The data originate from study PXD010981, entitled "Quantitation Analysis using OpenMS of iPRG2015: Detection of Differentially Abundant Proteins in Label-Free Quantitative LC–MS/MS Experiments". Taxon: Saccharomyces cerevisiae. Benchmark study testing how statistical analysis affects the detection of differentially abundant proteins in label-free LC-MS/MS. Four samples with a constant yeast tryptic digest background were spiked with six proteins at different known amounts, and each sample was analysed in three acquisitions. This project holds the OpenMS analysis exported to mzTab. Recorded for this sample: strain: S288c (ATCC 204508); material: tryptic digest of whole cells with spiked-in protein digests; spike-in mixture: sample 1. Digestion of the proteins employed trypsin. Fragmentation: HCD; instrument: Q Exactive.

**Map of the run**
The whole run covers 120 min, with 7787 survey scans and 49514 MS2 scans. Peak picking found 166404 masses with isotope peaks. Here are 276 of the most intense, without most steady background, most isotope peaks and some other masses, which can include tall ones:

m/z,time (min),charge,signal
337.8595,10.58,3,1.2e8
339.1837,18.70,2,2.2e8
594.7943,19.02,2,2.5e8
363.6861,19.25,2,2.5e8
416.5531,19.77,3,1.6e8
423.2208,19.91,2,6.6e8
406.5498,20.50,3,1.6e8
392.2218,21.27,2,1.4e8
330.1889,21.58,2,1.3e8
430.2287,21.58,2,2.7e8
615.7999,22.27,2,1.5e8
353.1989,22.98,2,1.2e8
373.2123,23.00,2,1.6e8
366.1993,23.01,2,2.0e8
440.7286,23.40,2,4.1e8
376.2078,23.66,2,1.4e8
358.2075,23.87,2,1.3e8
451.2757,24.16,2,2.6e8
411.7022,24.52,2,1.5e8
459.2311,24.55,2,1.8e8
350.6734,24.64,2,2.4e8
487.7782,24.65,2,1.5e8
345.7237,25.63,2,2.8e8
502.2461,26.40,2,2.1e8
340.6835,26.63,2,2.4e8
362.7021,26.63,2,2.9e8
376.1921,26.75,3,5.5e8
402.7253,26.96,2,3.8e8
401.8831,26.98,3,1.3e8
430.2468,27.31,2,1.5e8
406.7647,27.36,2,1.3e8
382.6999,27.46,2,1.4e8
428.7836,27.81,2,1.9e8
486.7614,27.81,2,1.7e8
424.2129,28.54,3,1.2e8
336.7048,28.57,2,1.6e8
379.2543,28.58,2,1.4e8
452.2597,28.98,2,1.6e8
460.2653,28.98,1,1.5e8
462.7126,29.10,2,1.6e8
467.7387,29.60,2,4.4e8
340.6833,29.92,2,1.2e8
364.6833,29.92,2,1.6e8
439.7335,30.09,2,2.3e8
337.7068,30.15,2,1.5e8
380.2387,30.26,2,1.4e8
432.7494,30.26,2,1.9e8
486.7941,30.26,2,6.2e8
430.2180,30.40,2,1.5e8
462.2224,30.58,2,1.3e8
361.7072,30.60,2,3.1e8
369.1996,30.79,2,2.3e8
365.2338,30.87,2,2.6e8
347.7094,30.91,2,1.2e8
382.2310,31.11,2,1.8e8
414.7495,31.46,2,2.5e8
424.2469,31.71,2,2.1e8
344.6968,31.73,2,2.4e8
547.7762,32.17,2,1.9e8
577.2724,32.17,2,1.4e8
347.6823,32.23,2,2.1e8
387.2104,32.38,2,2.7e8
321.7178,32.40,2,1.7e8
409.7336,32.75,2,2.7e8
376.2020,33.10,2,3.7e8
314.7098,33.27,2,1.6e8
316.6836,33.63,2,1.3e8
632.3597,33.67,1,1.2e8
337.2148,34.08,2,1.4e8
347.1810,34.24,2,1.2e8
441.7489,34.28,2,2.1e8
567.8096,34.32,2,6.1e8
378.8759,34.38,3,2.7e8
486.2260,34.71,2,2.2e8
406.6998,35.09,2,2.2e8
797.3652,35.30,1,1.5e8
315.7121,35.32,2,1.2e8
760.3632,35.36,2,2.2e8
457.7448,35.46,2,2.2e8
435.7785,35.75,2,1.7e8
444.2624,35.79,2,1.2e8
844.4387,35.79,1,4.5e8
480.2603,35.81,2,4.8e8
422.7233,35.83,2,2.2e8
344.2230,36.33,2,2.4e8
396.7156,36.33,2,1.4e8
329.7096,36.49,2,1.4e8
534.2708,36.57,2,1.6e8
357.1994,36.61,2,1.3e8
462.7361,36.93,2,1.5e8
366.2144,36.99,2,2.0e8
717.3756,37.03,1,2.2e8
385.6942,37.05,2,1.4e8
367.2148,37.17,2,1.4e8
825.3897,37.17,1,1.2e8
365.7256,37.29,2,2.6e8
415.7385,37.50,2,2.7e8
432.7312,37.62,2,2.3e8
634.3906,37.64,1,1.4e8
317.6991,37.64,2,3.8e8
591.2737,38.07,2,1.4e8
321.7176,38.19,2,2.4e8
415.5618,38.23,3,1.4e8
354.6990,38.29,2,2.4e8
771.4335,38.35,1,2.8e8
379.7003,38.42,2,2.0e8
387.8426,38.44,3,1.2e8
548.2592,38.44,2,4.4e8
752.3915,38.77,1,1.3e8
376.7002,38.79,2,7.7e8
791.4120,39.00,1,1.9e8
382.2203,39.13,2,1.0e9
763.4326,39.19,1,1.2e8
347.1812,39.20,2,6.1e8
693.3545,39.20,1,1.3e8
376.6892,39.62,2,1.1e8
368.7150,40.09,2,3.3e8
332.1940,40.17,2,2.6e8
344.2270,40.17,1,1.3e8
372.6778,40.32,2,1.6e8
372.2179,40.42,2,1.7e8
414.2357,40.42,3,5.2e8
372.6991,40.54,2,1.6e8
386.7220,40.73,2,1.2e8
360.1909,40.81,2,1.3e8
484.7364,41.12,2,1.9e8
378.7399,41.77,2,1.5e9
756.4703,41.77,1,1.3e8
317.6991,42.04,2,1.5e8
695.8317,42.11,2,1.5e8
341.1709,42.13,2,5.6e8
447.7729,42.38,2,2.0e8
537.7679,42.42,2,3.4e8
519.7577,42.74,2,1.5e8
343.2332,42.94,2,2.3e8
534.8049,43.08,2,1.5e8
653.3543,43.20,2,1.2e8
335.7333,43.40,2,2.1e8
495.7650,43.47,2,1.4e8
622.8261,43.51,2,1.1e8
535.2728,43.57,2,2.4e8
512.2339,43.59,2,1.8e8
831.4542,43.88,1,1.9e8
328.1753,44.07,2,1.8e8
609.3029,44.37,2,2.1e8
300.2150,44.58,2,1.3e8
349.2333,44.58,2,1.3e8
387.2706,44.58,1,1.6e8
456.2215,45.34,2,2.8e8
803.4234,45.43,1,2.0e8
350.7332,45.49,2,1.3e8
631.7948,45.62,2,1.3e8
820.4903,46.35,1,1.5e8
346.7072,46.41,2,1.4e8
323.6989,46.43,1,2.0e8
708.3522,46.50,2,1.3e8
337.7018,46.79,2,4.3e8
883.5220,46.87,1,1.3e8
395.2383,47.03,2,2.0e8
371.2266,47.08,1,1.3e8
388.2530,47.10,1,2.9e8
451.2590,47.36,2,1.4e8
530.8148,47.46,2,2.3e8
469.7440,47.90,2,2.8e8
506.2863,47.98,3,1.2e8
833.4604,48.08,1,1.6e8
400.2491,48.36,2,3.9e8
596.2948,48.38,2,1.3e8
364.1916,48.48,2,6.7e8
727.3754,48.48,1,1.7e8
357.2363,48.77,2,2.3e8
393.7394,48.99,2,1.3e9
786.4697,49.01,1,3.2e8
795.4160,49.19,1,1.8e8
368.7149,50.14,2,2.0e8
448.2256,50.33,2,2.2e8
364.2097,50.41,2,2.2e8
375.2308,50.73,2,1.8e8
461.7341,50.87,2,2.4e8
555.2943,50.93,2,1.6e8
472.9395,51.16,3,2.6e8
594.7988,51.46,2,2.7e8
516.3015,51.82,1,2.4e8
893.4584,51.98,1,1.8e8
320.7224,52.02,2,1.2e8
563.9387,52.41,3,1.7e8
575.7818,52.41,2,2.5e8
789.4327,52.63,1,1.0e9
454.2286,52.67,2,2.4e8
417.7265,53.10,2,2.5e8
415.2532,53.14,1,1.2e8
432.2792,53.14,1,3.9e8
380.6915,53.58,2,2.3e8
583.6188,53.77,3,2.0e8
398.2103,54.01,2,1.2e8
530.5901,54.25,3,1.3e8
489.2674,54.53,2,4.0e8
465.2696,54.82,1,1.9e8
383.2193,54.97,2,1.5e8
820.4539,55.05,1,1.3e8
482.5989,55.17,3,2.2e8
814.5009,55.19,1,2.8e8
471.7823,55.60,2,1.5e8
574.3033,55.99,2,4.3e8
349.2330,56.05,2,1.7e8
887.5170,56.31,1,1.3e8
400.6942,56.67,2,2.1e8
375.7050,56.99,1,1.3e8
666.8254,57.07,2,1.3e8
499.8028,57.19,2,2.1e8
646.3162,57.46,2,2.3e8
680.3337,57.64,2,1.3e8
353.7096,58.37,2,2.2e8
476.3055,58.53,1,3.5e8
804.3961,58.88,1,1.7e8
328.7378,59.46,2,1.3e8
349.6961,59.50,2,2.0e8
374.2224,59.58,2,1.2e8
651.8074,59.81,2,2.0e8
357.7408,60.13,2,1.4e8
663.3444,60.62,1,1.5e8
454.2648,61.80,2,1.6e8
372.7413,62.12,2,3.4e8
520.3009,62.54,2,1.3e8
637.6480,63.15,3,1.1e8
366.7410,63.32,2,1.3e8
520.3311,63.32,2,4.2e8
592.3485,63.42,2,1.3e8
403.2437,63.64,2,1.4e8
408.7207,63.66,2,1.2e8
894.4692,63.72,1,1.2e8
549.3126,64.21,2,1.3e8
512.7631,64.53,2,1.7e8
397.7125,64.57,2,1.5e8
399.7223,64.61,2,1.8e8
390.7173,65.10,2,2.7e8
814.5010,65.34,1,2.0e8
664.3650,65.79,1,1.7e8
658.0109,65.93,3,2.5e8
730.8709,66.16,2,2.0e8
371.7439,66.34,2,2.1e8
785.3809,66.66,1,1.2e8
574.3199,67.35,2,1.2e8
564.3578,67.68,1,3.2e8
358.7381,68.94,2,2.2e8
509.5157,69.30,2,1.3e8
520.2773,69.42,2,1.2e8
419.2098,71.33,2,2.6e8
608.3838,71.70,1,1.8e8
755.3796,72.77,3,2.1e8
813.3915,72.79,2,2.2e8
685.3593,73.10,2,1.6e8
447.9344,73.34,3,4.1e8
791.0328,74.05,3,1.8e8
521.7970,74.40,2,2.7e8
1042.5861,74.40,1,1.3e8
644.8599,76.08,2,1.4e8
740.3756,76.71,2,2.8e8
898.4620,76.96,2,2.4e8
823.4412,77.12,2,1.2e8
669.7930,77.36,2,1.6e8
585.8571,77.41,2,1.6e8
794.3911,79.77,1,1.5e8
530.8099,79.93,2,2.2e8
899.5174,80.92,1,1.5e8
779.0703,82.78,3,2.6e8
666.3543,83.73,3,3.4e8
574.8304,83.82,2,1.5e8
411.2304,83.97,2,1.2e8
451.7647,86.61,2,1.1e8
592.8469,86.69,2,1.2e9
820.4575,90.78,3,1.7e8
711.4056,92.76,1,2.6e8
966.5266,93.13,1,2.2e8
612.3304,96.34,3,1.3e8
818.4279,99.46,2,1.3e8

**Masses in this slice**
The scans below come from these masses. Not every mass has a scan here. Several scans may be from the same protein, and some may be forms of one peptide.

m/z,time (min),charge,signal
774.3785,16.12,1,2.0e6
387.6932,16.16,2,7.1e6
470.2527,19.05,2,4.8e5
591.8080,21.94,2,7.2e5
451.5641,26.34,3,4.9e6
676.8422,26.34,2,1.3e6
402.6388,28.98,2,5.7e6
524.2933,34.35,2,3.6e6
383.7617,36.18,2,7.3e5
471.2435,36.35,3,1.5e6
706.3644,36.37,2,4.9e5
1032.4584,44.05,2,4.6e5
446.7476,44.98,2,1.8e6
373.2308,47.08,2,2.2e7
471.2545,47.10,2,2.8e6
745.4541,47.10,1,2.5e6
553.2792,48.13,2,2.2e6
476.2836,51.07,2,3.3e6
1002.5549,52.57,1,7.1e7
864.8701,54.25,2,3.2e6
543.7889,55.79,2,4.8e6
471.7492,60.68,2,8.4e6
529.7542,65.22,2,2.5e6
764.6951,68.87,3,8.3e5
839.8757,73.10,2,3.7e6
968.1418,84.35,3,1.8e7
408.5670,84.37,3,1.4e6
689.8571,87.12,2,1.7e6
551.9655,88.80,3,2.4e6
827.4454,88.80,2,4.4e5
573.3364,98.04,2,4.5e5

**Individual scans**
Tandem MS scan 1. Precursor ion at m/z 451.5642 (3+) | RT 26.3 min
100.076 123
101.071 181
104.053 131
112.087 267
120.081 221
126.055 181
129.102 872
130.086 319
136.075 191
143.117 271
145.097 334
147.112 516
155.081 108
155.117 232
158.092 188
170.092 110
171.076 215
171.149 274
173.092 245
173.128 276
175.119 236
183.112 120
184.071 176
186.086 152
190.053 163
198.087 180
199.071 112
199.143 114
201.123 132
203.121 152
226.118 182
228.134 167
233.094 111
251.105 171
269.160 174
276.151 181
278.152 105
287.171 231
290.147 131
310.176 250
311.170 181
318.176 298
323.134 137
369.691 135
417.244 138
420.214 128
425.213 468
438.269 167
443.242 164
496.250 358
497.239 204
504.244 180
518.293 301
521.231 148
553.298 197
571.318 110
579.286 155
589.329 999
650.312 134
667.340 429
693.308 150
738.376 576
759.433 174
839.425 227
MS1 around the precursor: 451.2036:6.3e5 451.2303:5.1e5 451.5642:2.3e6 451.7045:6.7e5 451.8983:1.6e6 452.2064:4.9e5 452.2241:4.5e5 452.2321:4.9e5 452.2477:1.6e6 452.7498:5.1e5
Ranked matches: {"QSLNATANDKYK": 0.99}
Protein: Dihydrolipoyllysine-residue acetyltransferase component of pyruvate dehydrogenase complex, mitochondrial (LAT1, P12695)
Matched peaks: 147.112 y1; 310.176 y2; 438.269 y3; 553.298 y4; 667.340 y5; 738.376 y6; 369.691 y6++; 839.425 y7; 420.214 y7++; 129.102 y1-H2O; 130.086 y1-NH3; 650.312 y5-NH3; 504.244 y9-NH3++; 198.087 b2-H2O; 199.071 b2-NH3; 311.170 b3-H2O; 425.213 b4-H2O; 496.250 b5-H2O; 497.239 b5-NH3; 101.071 a1; 521.231 int. NDKY; 136.075 imm Y

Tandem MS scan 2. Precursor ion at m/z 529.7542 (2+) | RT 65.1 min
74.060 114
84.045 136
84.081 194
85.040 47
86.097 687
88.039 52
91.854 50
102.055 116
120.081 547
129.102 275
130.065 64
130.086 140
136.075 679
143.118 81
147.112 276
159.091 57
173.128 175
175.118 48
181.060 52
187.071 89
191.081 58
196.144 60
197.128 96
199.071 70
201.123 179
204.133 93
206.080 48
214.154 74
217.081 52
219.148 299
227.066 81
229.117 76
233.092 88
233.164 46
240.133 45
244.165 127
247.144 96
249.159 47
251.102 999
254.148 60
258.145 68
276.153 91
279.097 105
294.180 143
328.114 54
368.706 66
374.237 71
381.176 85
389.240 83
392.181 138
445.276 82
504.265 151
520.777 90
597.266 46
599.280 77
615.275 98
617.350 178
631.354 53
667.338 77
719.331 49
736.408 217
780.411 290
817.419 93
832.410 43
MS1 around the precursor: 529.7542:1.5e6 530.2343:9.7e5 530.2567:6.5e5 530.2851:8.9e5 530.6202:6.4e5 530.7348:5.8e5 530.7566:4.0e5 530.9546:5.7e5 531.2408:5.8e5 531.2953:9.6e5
Ranked matches: {"DYYLDLEK": 0.99}
Protein: AMP deaminase (AMD1, P15274)
Matched peaks: 147.112 y1; 276.153 y2; 389.240 y3; 504.265 y4; 617.350 y5; 780.411 y6; 279.097 b2; 129.102 y1-H2O; 130.086 y1-NH3; 258.145 y2-H2O; 88.039 a1; 251.102 a2; 201.123 int. LD-CO; 229.117 int. LD; 392.181 int. YLD; 84.045 imm E-H2O; 84.081 imm K-NH3; 86.097 imm L/I; 102.055 imm E; 136.075 imm Y

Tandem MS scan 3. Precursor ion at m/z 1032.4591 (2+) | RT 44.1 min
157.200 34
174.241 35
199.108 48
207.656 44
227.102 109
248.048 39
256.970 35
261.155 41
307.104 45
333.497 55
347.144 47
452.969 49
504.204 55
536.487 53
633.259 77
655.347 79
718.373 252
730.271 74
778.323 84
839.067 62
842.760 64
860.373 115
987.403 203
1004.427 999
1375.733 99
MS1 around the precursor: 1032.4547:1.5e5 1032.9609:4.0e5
Ranked matches: {"VTPEYNENIPENSNSDNK": 0.60}
Protein: Adenylate cyclase (CYR1, P08678), if the peptide is right
Matched peaks: 261.155 y2; 778.323 y7; 1004.427 y9; 987.403 y9-NH3; 199.108 int. TP; 227.102 int. PE

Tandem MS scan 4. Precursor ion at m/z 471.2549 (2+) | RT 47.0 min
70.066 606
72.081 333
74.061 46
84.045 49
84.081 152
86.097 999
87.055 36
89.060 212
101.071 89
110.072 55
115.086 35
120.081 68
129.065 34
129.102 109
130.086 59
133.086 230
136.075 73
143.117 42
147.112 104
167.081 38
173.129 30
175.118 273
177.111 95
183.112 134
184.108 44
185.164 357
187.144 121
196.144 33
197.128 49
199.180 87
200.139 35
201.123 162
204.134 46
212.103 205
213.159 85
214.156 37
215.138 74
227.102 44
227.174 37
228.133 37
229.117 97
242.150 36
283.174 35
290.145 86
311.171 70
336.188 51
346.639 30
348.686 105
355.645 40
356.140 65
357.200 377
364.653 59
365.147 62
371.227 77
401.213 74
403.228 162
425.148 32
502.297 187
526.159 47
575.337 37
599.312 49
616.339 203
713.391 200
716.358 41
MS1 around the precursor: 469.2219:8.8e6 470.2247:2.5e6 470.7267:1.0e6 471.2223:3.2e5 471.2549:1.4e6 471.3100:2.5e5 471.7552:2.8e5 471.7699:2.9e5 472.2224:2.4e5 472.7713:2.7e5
Ranked matches: {"LDPNVIDR": 0.99}
Protein: Replication factor C subunit 1 (RFC1, P38630)
Matched peaks: 175.118 y1; 290.145 y2; 403.228 y3; 502.297 y4; 616.339 y5; 713.391 y6; 357.200 y6++; 229.117 b2; 599.312 y5-NH3; 348.686 y6-NH3++; 201.123 a2; 184.108 int. PN-CO; 185.164 int. VI-CO; 212.103 int. PN; 213.159 int. VI; 311.171 int. PNV; 70.066 imm P; 72.081 imm V; 86.097 imm L/I; 87.055 imm N

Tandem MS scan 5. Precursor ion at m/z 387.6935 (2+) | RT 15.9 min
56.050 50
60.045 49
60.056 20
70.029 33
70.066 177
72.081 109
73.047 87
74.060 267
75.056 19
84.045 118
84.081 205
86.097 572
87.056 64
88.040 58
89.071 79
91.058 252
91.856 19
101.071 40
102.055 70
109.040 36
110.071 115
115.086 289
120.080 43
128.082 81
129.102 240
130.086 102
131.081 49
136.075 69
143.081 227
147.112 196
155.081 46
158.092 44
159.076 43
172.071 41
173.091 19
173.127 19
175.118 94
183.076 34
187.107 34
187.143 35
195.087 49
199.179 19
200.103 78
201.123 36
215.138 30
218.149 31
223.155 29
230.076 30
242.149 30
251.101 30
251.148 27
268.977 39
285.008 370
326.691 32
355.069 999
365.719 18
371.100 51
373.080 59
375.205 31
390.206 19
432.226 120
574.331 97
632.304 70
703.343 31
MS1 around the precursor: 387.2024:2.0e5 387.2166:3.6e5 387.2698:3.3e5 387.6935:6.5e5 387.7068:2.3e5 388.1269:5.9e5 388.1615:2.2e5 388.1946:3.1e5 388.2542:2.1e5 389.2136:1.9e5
Ranked matches: {"AAAEGPMK": 0.99}
Protein: Glyceraldehyde-3-phosphate dehydrogenase 1 (TDH1, P00360)
Matched peaks: 147.112 y1; 375.205 y3; 432.226 y4; 632.304 y6; 703.343 y7; 143.081 b2; 129.102 y1-H2O; 130.086 y1-NH3; 115.086 a2; 70.066 imm P; 84.045 imm E-H2O; 84.081 imm K-NH3; 102.055 imm E

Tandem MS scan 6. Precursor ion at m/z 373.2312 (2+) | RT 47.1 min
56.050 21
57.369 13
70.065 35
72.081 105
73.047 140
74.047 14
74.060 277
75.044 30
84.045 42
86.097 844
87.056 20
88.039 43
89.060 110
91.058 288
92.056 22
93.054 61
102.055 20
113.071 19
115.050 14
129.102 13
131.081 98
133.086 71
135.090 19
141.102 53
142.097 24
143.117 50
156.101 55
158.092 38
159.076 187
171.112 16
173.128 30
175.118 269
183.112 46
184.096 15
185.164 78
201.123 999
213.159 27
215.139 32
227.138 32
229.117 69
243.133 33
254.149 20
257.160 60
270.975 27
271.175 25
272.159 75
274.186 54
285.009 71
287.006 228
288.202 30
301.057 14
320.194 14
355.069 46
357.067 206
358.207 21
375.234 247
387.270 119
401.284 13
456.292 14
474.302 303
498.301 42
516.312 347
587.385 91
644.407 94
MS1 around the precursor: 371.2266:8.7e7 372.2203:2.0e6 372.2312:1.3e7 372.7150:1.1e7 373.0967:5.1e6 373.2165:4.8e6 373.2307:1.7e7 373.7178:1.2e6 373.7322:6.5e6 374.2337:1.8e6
Ranked matches: {"SLASLVR": 0.99}
Protein: Frataxin homolog, mitochondrial (YFH1, Q07540)
Matched peaks: 175.118 y1; 274.186 y2; 387.270 y3; 474.302 y4; 201.123 b2; 272.159 b3; 158.092 y1-NH3; 257.160 y2-NH3; 456.292 y4-H2O; 183.112 b2-H2O; 254.149 b3-H2O; 173.128 a2; 131.081 int. AS-CO; 159.076 int. AS; 185.164 int. LV-CO; 213.159 int. LV; 72.081 imm V; 86.097 imm L/I

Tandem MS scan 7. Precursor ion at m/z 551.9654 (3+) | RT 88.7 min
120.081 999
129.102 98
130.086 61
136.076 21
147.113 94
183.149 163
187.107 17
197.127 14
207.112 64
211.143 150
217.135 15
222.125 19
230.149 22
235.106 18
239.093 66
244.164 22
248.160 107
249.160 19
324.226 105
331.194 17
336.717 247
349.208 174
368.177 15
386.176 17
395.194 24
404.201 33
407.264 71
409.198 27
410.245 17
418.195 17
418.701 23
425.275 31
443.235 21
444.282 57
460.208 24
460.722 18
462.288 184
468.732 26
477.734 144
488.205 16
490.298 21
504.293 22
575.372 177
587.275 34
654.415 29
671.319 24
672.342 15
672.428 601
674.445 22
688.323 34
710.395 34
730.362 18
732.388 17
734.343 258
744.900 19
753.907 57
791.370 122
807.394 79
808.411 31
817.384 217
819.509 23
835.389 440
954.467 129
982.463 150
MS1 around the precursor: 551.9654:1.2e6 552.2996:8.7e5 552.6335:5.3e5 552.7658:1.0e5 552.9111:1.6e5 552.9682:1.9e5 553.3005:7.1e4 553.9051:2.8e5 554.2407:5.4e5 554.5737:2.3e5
Ranked matches: {"FSLRDDTFPLLTTK": 0.99}
Protein: Thymidylate synthase (CDC21, P06785)
Matched peaks: 147.113 y1; 248.160 y2; 349.208 y3; 462.288 y4; 575.372 y5; 672.428 y6; 336.717 y6++; 819.509 y7; 410.245 y7++; 710.395 y12++; 753.907 y13++; 235.106 b2; 504.293 b4; 734.343 b6; 835.389 b7; 418.195 b7++; 982.463 b8; 129.102 y1-H2O; 130.086 y1-NH3; 230.149 y2-H2O; 331.194 y3-H2O; 444.282 y4-H2O; 654.415 y6-H2O; 744.900 y13-H2O++; 817.384 b7-H2O; 409.198 b7-H2O++; 207.112 a2; 807.394 a7; 954.467 a8; 183.149 int. PL-CO; 211.143 int. PL; 324.226 int. PLL; 425.275 int. PLLT; 488.205 int. RDDT; 120.081 imm F

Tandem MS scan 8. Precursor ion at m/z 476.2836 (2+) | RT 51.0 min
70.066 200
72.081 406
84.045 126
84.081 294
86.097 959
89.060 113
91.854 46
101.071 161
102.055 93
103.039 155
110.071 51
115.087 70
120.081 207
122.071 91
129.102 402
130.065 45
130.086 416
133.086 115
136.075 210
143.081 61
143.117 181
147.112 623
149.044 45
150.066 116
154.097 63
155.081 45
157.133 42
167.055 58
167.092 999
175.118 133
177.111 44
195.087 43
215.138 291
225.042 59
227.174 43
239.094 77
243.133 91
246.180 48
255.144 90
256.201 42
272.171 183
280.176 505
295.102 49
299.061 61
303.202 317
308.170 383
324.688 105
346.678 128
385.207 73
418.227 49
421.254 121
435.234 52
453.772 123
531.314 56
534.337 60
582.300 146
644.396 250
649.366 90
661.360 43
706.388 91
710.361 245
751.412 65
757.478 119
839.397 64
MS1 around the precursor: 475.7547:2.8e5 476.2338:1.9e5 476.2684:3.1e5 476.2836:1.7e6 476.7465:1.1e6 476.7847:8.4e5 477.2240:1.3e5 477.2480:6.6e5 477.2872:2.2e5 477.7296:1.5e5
Ranked matches: {"[Carbamidomethyl]-HIIIDGVK": 0.75, "H[Carbamidomethyl]IIIDGVK": 0.15}
The peaks do not settle the modification site.
Protein: Glyceraldehyde-3-phosphate dehydrogenase 1 (TDH1, P00360)
Matched peaks under the best match: 147.112 y1; 246.180 y2; 303.202 y3; 418.227 y4; 531.314 y5; 644.396 y6; 757.478 y7; 195.087 b1; 308.170 b2; 421.254 b3; 534.337 b4; 649.366 b5; 706.388 b6; 129.102 y1-H2O; 130.086 y1-NH3; 167.092 a1; 280.176 a2; 227.174 int. II; 385.207 int. IDGV; 72.081 imm V; 84.081 imm K-NH3; 86.097 imm L/I; 110.071 imm H

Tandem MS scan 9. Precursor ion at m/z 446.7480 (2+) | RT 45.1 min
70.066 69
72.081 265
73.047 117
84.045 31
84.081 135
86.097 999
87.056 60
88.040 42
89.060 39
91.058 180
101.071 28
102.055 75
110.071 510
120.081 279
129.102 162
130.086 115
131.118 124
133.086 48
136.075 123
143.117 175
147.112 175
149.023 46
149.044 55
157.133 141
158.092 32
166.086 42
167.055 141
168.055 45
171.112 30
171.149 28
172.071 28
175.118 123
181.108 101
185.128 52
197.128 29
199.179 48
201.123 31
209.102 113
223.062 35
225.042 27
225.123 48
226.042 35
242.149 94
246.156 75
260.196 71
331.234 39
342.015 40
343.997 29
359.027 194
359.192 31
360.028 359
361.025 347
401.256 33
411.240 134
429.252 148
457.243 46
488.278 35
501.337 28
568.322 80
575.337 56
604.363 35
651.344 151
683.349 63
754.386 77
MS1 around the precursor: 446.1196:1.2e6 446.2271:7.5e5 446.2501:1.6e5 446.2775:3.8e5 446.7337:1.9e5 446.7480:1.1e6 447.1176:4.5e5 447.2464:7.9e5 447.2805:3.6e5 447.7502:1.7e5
Ranked matches: {"LQYLEAR": 0.95}
Protein: AMP deaminase (AMD1, P15274)
Matched peaks: 175.118 y1; 246.156 y2; 488.278 y4; 651.344 y5; 242.149 b2; 158.092 y1-NH3; 225.123 b2-NH3; 84.045 imm E-H2O; 86.097 imm L/I; 101.071 imm Q; 102.055 imm E; 136.075 imm Y

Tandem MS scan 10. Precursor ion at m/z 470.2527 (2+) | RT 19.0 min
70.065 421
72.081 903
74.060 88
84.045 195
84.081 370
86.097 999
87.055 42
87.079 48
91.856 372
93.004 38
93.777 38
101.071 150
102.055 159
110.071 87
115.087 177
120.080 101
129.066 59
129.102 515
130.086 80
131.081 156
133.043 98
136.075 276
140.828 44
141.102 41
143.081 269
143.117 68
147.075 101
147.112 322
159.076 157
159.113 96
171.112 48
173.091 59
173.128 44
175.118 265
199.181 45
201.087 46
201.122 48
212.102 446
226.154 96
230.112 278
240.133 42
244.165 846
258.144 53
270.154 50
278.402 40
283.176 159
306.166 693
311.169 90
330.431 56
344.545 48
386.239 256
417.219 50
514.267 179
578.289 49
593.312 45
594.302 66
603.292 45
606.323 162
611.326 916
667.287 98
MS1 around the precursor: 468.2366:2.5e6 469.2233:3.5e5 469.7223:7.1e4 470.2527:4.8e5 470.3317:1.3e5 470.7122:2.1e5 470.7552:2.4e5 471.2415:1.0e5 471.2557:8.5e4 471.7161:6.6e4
Ranked matches: {"AASVPPGGQR": 0.99}
Protein: Protein transport protein SBH2 (SBH2, P52871)
Matched peaks: 175.118 y1; 417.219 y4; 514.267 y5; 611.326 y6; 306.166 y6++; 143.081 b2; 230.112 b3; 594.302 y6-NH3; 212.102 b3-H2O; 311.169 b4-H2O; 115.087 a2; 131.081 int. AS-CO; 159.076 int. AS; 240.133 int. ASV-H2O; 258.144 int. ASV; 70.065 imm P; 72.081 imm V; 84.045 imm Q-NH3; 101.071 imm Q

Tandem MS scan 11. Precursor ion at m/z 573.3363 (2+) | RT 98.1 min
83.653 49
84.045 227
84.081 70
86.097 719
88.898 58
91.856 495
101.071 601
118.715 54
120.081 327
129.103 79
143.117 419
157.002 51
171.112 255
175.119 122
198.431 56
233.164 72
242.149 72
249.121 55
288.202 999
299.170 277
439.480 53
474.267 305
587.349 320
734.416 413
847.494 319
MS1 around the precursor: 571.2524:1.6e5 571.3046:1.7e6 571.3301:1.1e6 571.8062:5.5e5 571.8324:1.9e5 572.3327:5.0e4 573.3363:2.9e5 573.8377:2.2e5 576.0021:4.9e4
Ranked matches: {"GLQLFIADLR": 0.99}
Protein: AP-2 complex subunit alpha (APL3, P38065)
Matched peaks: 175.119 y1; 288.202 y2; 474.267 y4; 587.349 y5; 734.416 y6; 847.494 y7; 171.112 b2; 299.170 b3; 143.117 a2; 242.149 int. LQ; 84.045 imm Q-NH3; 86.097 imm L/I; 101.071 imm Q; 120.081 imm F

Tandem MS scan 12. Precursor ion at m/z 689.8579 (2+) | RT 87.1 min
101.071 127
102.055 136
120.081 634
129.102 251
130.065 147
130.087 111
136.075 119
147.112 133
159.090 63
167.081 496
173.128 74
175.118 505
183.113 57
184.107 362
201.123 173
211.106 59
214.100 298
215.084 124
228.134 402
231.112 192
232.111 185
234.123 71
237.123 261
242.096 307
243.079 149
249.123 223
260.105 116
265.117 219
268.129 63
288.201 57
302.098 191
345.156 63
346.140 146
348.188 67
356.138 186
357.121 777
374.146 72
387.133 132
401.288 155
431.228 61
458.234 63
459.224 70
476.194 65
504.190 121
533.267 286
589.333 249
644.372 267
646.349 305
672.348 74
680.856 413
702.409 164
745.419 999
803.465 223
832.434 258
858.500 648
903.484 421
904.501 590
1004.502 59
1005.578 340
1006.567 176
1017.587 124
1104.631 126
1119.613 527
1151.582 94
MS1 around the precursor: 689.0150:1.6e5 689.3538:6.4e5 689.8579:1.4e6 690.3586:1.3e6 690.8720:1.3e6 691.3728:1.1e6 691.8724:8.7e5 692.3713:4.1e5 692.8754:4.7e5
Ranked matches: {"INFTAWLGQNSK": 0.99}
Protein: Replication factor C subunit 1 (RFC1, P38630)
Matched peaks: 147.112 y1; 348.188 y3; 533.267 y5; 646.349 y6; 832.434 y7; 1004.502 y9; 1151.582 y10; 228.134 b2; 129.102 y1-H2O; 130.087 y1-NH3; 211.106 b2-NH3; 458.234 b4-H2O; 459.224 b4-NH3; 680.856 precursor-H2O++; 101.071 imm Q; 120.081 imm F; 159.090 imm W
Apparently also in the isolation window: QMNFLTNELIR, charge 2, m/z 689.86; its peaks: 175.118 y1; 260.105 b2; 288.201 y2; 374.146 b3; 401.288 y3; 644.372 y5; 745.419 y6; 858.500 y7; 1119.613 y9

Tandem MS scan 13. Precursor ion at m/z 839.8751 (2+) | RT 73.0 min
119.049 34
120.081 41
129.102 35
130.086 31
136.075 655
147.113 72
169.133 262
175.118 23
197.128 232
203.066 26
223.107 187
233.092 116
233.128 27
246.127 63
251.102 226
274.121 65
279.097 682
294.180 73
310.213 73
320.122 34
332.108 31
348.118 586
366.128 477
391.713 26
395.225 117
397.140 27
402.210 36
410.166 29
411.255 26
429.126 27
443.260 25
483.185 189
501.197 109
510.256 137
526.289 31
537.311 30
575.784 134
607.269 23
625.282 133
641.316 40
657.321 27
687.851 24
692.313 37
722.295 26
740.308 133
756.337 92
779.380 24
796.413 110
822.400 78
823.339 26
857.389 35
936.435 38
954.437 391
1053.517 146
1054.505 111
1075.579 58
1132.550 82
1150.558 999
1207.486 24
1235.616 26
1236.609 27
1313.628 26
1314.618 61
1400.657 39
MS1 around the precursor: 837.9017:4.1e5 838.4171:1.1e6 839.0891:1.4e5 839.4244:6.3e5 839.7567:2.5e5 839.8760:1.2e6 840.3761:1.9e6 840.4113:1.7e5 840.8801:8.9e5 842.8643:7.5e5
Ranked matches: {"YDSYPVLTDDDTFK": 0.99}
Protein: Trehalose synthase complex regulatory subunit TSL1 (TSL1, P38427)
Matched peaks: 147.113 y1; 294.180 y2; 395.225 y3; 510.256 y4; 625.282 y5; 740.308 y6; 954.437 y8; 1053.517 y9; 1150.558 y10; 575.784 y10++; 1313.628 y11; 657.321 y11++; 1400.657 y12; 279.097 b2; 366.128 b3; 129.102 y1-H2O; 130.086 y1-NH3; 607.269 y5-H2O; 722.295 y6-H2O; 823.339 y7-H2O; 936.435 y8-H2O; 1132.550 y10-H2O; 692.313 y12-NH3++; 348.118 b3-H2O; 251.102 a2; 169.133 int. PV-CO; 197.128 int. PV; 203.066 int. DS; 310.213 int. PVL; 332.108 int. TDD; 526.289 int. PVLTD; 641.316 int. PVLTDD; 120.081 imm F; 136.075 imm Y

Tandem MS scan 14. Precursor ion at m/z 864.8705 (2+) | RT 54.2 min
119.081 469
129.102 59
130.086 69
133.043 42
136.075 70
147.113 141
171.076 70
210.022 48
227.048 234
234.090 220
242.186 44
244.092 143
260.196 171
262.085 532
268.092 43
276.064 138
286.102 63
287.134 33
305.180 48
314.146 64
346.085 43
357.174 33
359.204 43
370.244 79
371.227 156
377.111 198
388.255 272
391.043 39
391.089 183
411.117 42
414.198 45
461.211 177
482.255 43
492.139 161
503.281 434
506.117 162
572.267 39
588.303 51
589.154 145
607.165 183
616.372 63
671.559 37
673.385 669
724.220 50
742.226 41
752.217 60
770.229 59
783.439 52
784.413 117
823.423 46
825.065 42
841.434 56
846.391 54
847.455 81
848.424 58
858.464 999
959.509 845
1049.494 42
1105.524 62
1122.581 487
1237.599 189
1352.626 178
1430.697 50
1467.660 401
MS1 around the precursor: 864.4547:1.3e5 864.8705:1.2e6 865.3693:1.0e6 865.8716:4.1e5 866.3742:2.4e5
Ranked matches: {"TC[Carbamidomethyl]DDDYTGQGIDQLK": 0.99}
Protein: Thymidylate synthase (CDC21, P06785)
Matched peaks: 147.113 y1; 260.196 y2; 388.255 y3; 503.281 y4; 616.372 y5; 673.385 y6; 858.464 y8; 959.509 y9; 1122.581 y10; 1237.599 y11; 1352.626 y12; 1467.660 y13; 262.085 b2; 377.111 b3; 492.139 b4; 607.165 b5; 770.229 b6; 129.102 y1-H2O; 130.086 y1-NH3; 242.186 y2-H2O; 370.244 y3-H2O; 371.227 y3-NH3; 783.439 y7-H2O; 784.413 y7-NH3; 841.434 y8-NH3; 589.154 b5-H2O; 752.217 b6-H2O; 234.090 a2; 244.092 int. DQ; 276.064 int. C[Carbamidomethyl]D; 287.134 int. TGQ; 346.085 int. DDD; 357.174 int. IDQ; 391.089 int. C[Carbamidomethyl]DD; 414.198 int. QGID; 506.117 int. C[Carbamidomethyl]DDD; 133.043 imm C(cam); 136.075 imm Y

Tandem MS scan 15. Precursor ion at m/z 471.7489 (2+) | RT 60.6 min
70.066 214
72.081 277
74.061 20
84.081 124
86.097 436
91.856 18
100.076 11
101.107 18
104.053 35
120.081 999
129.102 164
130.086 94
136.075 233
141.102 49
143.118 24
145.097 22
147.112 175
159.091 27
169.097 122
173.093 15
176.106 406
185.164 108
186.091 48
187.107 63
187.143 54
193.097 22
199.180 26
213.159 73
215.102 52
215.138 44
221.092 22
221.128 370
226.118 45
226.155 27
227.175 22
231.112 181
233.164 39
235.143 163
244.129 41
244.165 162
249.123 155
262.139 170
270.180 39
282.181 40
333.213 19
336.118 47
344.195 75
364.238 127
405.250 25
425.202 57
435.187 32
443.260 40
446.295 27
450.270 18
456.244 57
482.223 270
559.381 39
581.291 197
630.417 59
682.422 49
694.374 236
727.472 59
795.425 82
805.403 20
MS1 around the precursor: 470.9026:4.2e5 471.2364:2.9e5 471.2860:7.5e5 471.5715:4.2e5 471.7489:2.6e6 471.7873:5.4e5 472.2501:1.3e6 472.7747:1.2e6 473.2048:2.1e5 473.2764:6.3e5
Ranked matches: {"FTLVGYDK": 0.99}
Protein: NADP-dependent alcohol dehydrogenase 6 (ADH6, Q04894)
Matched peaks: 147.112 y1; 262.139 y2; 425.202 y3; 482.223 y4; 581.291 y5; 694.374 y6; 795.425 y7; 249.123 b2; 129.102 y1-H2O; 130.086 y1-NH3; 244.129 y2-H2O; 231.112 b2-H2O; 344.195 b3-H2O; 443.260 b4-H2O; 221.128 a2; 185.164 int. LV-CO; 187.143 int. TL-CO; 193.097 int. GY-CO; 213.159 int. LV; 215.138 int. TL; 221.092 int. GY; 270.180 int. LVG; 336.118 int. GYD; 435.187 int. VGYD; 72.081 imm V; 74.061 imm T; 84.081 imm K-NH3; 86.097 imm L/I; 101.107 imm K; 120.081 imm F; 136.075 imm Y

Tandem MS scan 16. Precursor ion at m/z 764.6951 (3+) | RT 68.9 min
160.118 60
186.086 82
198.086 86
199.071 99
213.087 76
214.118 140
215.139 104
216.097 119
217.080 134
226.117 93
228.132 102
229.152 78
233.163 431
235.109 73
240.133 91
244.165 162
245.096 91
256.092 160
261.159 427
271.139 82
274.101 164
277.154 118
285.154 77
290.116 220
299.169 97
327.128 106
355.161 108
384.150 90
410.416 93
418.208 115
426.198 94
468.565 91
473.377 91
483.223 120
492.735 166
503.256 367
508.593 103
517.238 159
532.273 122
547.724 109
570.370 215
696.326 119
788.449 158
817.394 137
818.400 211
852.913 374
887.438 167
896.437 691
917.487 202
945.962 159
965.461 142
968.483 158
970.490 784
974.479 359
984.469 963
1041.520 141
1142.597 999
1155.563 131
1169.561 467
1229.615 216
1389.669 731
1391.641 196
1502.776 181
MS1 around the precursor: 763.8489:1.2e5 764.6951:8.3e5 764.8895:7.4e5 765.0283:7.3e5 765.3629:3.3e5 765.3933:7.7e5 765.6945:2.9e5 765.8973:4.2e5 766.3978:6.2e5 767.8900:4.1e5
Ranked matches: {"AGSEGVSAMIC[Carbamidomethyl]SPQESMGPLRK": 0.99}
Protein: ATP-dependent RNA helicase MAK5 (MAK5, P38112)
Matched peaks: 570.370 y5; 788.449 y7; 917.487 y8; 1142.597 y10; 1229.615 y11; 1389.669 y12; 817.394 y14++; 852.913 y15++; 896.437 y16++; 945.962 y17++; 974.479 y18++; 216.097 b3; 965.461 y18-H2O++; 198.086 b3-H2O; 327.128 b4-H2O; 384.150 b5-H2O; 483.223 b6-H2O; 256.092 int. GSE-H2O; 274.101 int. GSE; 290.116 int. SAM; 355.161 int. PQE

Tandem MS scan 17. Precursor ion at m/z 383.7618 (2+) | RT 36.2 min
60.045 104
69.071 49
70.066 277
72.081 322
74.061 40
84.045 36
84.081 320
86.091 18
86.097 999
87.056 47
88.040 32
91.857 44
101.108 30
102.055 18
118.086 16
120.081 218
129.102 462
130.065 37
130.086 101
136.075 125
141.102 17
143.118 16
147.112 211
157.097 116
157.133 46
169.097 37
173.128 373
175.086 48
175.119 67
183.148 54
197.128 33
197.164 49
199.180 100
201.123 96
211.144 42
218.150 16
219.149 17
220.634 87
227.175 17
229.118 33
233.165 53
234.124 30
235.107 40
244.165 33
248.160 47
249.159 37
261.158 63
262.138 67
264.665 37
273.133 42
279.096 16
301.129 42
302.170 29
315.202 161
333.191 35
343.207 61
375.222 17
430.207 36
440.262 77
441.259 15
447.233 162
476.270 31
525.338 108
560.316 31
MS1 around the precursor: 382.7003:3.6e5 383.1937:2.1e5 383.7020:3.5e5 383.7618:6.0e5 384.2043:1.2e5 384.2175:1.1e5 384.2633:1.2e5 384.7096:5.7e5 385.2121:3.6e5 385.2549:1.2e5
Ranked matches: {"KLPLPAK": 0.95}
Protein: Replication factor C subunit 1 (RFC1, P38630)
Matched peaks: 147.112 y1; 218.150 y2; 315.202 y3; 525.338 y5; 129.102 y1-H2O; 130.086 y1-NH3; 201.123 y2-NH3; 101.108 a1; 70.066 imm P; 84.081 imm K-NH3; 86.097 imm L/I

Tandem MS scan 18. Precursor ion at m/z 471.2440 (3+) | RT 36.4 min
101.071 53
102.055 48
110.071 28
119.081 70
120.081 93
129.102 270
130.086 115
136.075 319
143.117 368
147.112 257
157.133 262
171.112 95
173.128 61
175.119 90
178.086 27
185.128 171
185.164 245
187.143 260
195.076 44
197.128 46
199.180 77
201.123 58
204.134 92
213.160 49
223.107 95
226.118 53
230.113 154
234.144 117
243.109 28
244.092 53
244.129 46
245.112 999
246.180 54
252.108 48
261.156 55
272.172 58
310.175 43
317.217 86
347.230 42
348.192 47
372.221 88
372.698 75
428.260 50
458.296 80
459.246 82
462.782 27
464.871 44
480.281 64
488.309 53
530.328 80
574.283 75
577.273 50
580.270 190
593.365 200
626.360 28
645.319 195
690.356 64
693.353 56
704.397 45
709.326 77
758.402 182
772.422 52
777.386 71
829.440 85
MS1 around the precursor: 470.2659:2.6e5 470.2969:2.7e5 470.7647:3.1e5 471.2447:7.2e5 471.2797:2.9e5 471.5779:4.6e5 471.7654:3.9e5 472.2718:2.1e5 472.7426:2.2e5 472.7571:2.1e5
Ranked matches: {"TINHENINEISK": 0.90}
Protein: Replication factor C subunit 1 (RFC1, P38630)
Matched peaks: 147.112 y1; 234.144 y2; 347.230 y3; 709.326 b6; 129.102 y1-H2O; 130.086 y1-NH3; 459.246 y4-NH3; 197.128 b2-H2O; 577.273 b5-H2O; 187.143 a2; 102.055 imm E; 110.071 imm H

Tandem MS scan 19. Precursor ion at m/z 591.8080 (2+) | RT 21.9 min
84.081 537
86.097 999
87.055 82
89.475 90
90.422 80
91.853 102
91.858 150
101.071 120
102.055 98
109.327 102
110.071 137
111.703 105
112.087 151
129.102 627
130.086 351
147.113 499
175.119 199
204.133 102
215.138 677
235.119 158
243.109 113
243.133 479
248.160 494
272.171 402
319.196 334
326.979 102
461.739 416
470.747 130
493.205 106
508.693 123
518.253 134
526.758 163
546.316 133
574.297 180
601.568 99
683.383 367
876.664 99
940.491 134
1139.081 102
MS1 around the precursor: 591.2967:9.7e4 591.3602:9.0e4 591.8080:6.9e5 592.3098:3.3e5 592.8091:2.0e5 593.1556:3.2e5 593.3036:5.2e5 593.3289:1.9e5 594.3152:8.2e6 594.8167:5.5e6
Ranked matches: {"LEEQHNIATK": 0.99}
Protein: Replication factor C subunit 1 (RFC1, P38630)
Matched peaks: 147.113 y1; 248.160 y2; 319.196 y3; 683.383 y6; 940.491 y8; 470.747 y8++; 243.133 b2; 129.102 y1-H2O; 130.086 y1-NH3; 461.739 y8-H2O++; 526.758 y9-NH3++; 215.138 a2; 84.081 imm K-NH3; 86.097 imm L/I; 87.055 imm N; 101.071 imm Q; 102.055 imm E; 110.071 imm H

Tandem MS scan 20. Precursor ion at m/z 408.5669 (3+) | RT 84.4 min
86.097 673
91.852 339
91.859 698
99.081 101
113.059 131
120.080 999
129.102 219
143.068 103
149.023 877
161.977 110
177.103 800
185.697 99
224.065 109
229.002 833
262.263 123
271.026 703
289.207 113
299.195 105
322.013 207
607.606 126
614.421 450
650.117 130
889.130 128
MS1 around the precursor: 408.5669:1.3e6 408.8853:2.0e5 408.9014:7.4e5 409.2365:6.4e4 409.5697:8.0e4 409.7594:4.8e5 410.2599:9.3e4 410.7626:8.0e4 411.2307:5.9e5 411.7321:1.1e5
Ranked matches: not identified

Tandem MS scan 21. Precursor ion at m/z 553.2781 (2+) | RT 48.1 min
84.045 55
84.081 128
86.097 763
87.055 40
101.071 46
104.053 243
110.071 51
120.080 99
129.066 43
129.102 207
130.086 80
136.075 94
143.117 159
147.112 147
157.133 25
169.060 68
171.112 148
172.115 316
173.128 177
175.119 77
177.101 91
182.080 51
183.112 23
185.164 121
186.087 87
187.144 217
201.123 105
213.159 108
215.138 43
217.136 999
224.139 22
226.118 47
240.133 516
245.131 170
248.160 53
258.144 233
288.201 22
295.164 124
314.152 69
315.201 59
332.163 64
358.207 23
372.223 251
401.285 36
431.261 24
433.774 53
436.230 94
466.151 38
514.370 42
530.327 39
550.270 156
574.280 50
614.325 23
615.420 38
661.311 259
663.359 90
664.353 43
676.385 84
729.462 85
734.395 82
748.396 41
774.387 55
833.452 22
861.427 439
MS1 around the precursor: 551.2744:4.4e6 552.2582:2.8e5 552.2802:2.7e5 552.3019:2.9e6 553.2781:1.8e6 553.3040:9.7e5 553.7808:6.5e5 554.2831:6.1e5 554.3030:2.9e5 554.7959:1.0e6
Ranked matches: {"MISISSDGPAK": 0.99}
Protein: AMP deaminase (AMD1, P15274)
Matched peaks: 147.112 y1; 315.201 y3; 372.223 y4; 574.280 y6; 661.311 y7; 861.427 y9; 245.131 b2; 332.163 b3; 129.102 y1-H2O; 130.086 y1-NH3; 201.123 y2-NH3; 314.152 b3-H2O; 217.136 a2; 226.118 int. GPA; 84.081 imm K-NH3; 86.097 imm L/I; 104.053 imm M

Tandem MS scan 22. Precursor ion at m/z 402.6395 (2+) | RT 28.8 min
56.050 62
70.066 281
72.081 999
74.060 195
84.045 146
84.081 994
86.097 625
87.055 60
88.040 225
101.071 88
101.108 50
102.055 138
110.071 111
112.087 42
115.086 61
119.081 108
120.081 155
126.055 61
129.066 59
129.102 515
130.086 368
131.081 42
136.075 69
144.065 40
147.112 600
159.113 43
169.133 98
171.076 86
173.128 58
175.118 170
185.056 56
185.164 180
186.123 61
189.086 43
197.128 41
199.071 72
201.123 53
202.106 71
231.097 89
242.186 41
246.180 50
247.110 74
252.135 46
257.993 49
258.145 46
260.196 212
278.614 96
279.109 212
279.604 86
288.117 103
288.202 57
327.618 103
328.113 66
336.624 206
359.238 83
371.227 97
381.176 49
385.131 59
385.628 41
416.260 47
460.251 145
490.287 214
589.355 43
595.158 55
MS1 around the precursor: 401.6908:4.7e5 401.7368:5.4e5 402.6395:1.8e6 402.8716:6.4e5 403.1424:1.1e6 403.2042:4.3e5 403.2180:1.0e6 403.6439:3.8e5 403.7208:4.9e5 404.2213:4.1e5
Ranked matches: unassigned

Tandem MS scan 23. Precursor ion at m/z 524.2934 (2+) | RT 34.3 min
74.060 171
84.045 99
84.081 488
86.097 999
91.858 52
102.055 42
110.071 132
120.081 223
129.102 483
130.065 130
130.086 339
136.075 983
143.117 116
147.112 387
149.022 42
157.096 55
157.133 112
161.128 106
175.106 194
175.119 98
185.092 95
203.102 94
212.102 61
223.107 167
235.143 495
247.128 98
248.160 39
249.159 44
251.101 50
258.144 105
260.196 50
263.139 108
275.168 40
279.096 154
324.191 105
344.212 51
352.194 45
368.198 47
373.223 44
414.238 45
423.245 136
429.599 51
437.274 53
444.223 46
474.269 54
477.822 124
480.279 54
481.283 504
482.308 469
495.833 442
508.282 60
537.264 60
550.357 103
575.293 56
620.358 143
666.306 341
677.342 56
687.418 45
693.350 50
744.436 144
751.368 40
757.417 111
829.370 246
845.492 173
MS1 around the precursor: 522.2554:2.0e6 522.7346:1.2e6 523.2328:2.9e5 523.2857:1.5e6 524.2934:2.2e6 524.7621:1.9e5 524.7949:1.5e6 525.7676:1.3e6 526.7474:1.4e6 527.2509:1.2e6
Ranked matches: no reliable match

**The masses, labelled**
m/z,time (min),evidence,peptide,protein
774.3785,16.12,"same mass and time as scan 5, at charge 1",AAAEGPMK,TDH1
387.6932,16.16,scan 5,AAAEGPMK,TDH1
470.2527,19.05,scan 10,AASVPPGGQR,SBH2
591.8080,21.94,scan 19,LEEQHNIATK,RFC1
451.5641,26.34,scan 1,QSLNATANDKYK,LAT1
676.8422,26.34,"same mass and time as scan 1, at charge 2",QSLNATANDKYK,LAT1
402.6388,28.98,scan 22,no label,-
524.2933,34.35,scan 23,no label,-
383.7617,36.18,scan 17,KLPLPAK,RFC1
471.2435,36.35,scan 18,TINHENINEISK,RFC1
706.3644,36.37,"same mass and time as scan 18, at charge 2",TINHENINEISK,RFC1
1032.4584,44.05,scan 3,VTPEYNENIPENSNSDNK (uncertain),"CYR1, if the peptide is right"
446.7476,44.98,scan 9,LQYLEAR,AMD1
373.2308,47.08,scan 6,SLASLVR,YFH1
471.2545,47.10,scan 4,LDPNVIDR,RFC1
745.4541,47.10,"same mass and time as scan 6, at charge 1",SLASLVR,YFH1
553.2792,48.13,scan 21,MISISSDGPAK,AMD1
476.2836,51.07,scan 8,[Carbamidomethyl]-HIIIDGVK (site uncertain),TDH1
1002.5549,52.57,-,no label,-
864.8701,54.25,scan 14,TC[Carbamidomethyl]DDDYTGQGIDQLK,CDC21
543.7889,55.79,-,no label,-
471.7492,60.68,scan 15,FTLVGYDK,ADH6
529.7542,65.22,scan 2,DYYLDLEK,AMD1
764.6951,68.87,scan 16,AGSEGVSAMIC[Carbamidomethyl]SPQESMGPLRK,MAK5
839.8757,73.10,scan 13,YDSYPVLTDDDTFK,TSL1
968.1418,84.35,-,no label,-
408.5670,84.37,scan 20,no label,-
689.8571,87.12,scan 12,INFTAWLGQNSK,RFC1
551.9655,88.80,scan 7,FSLRDDTFPLLTTK,CDC21
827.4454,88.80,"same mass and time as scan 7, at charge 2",FSLRDDTFPLLTTK,CDC21
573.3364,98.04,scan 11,GLQLFIADLR,APL3

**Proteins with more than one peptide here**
- Scans 2, 9 and 21: 3 peptides of AMP deaminase (AMD1, P15274). These scans cover residues 298-316 and 323-329 of its 810 residues.
- Scans 4, 12, 17, 18 and 19: 5 peptides of Replication factor C subunit 1 (RFC1, P38630). These scans cover residues 69-75, 250-259, 498-505, 530-541 and 664-675 of its 861 residues.
- Scans 5 and 8: 2 peptides of Glyceraldehyde-3-phosphate dehydrogenase 1 (TDH1, P00360). These scans cover residues 64-71 and 262-269 of its 332 residues.
- Scans 7 and 14: 2 peptides of Thymidylate synthase (CDC21, P06785). These scans cover residues 46-59 and 130-144 of its 304 residues.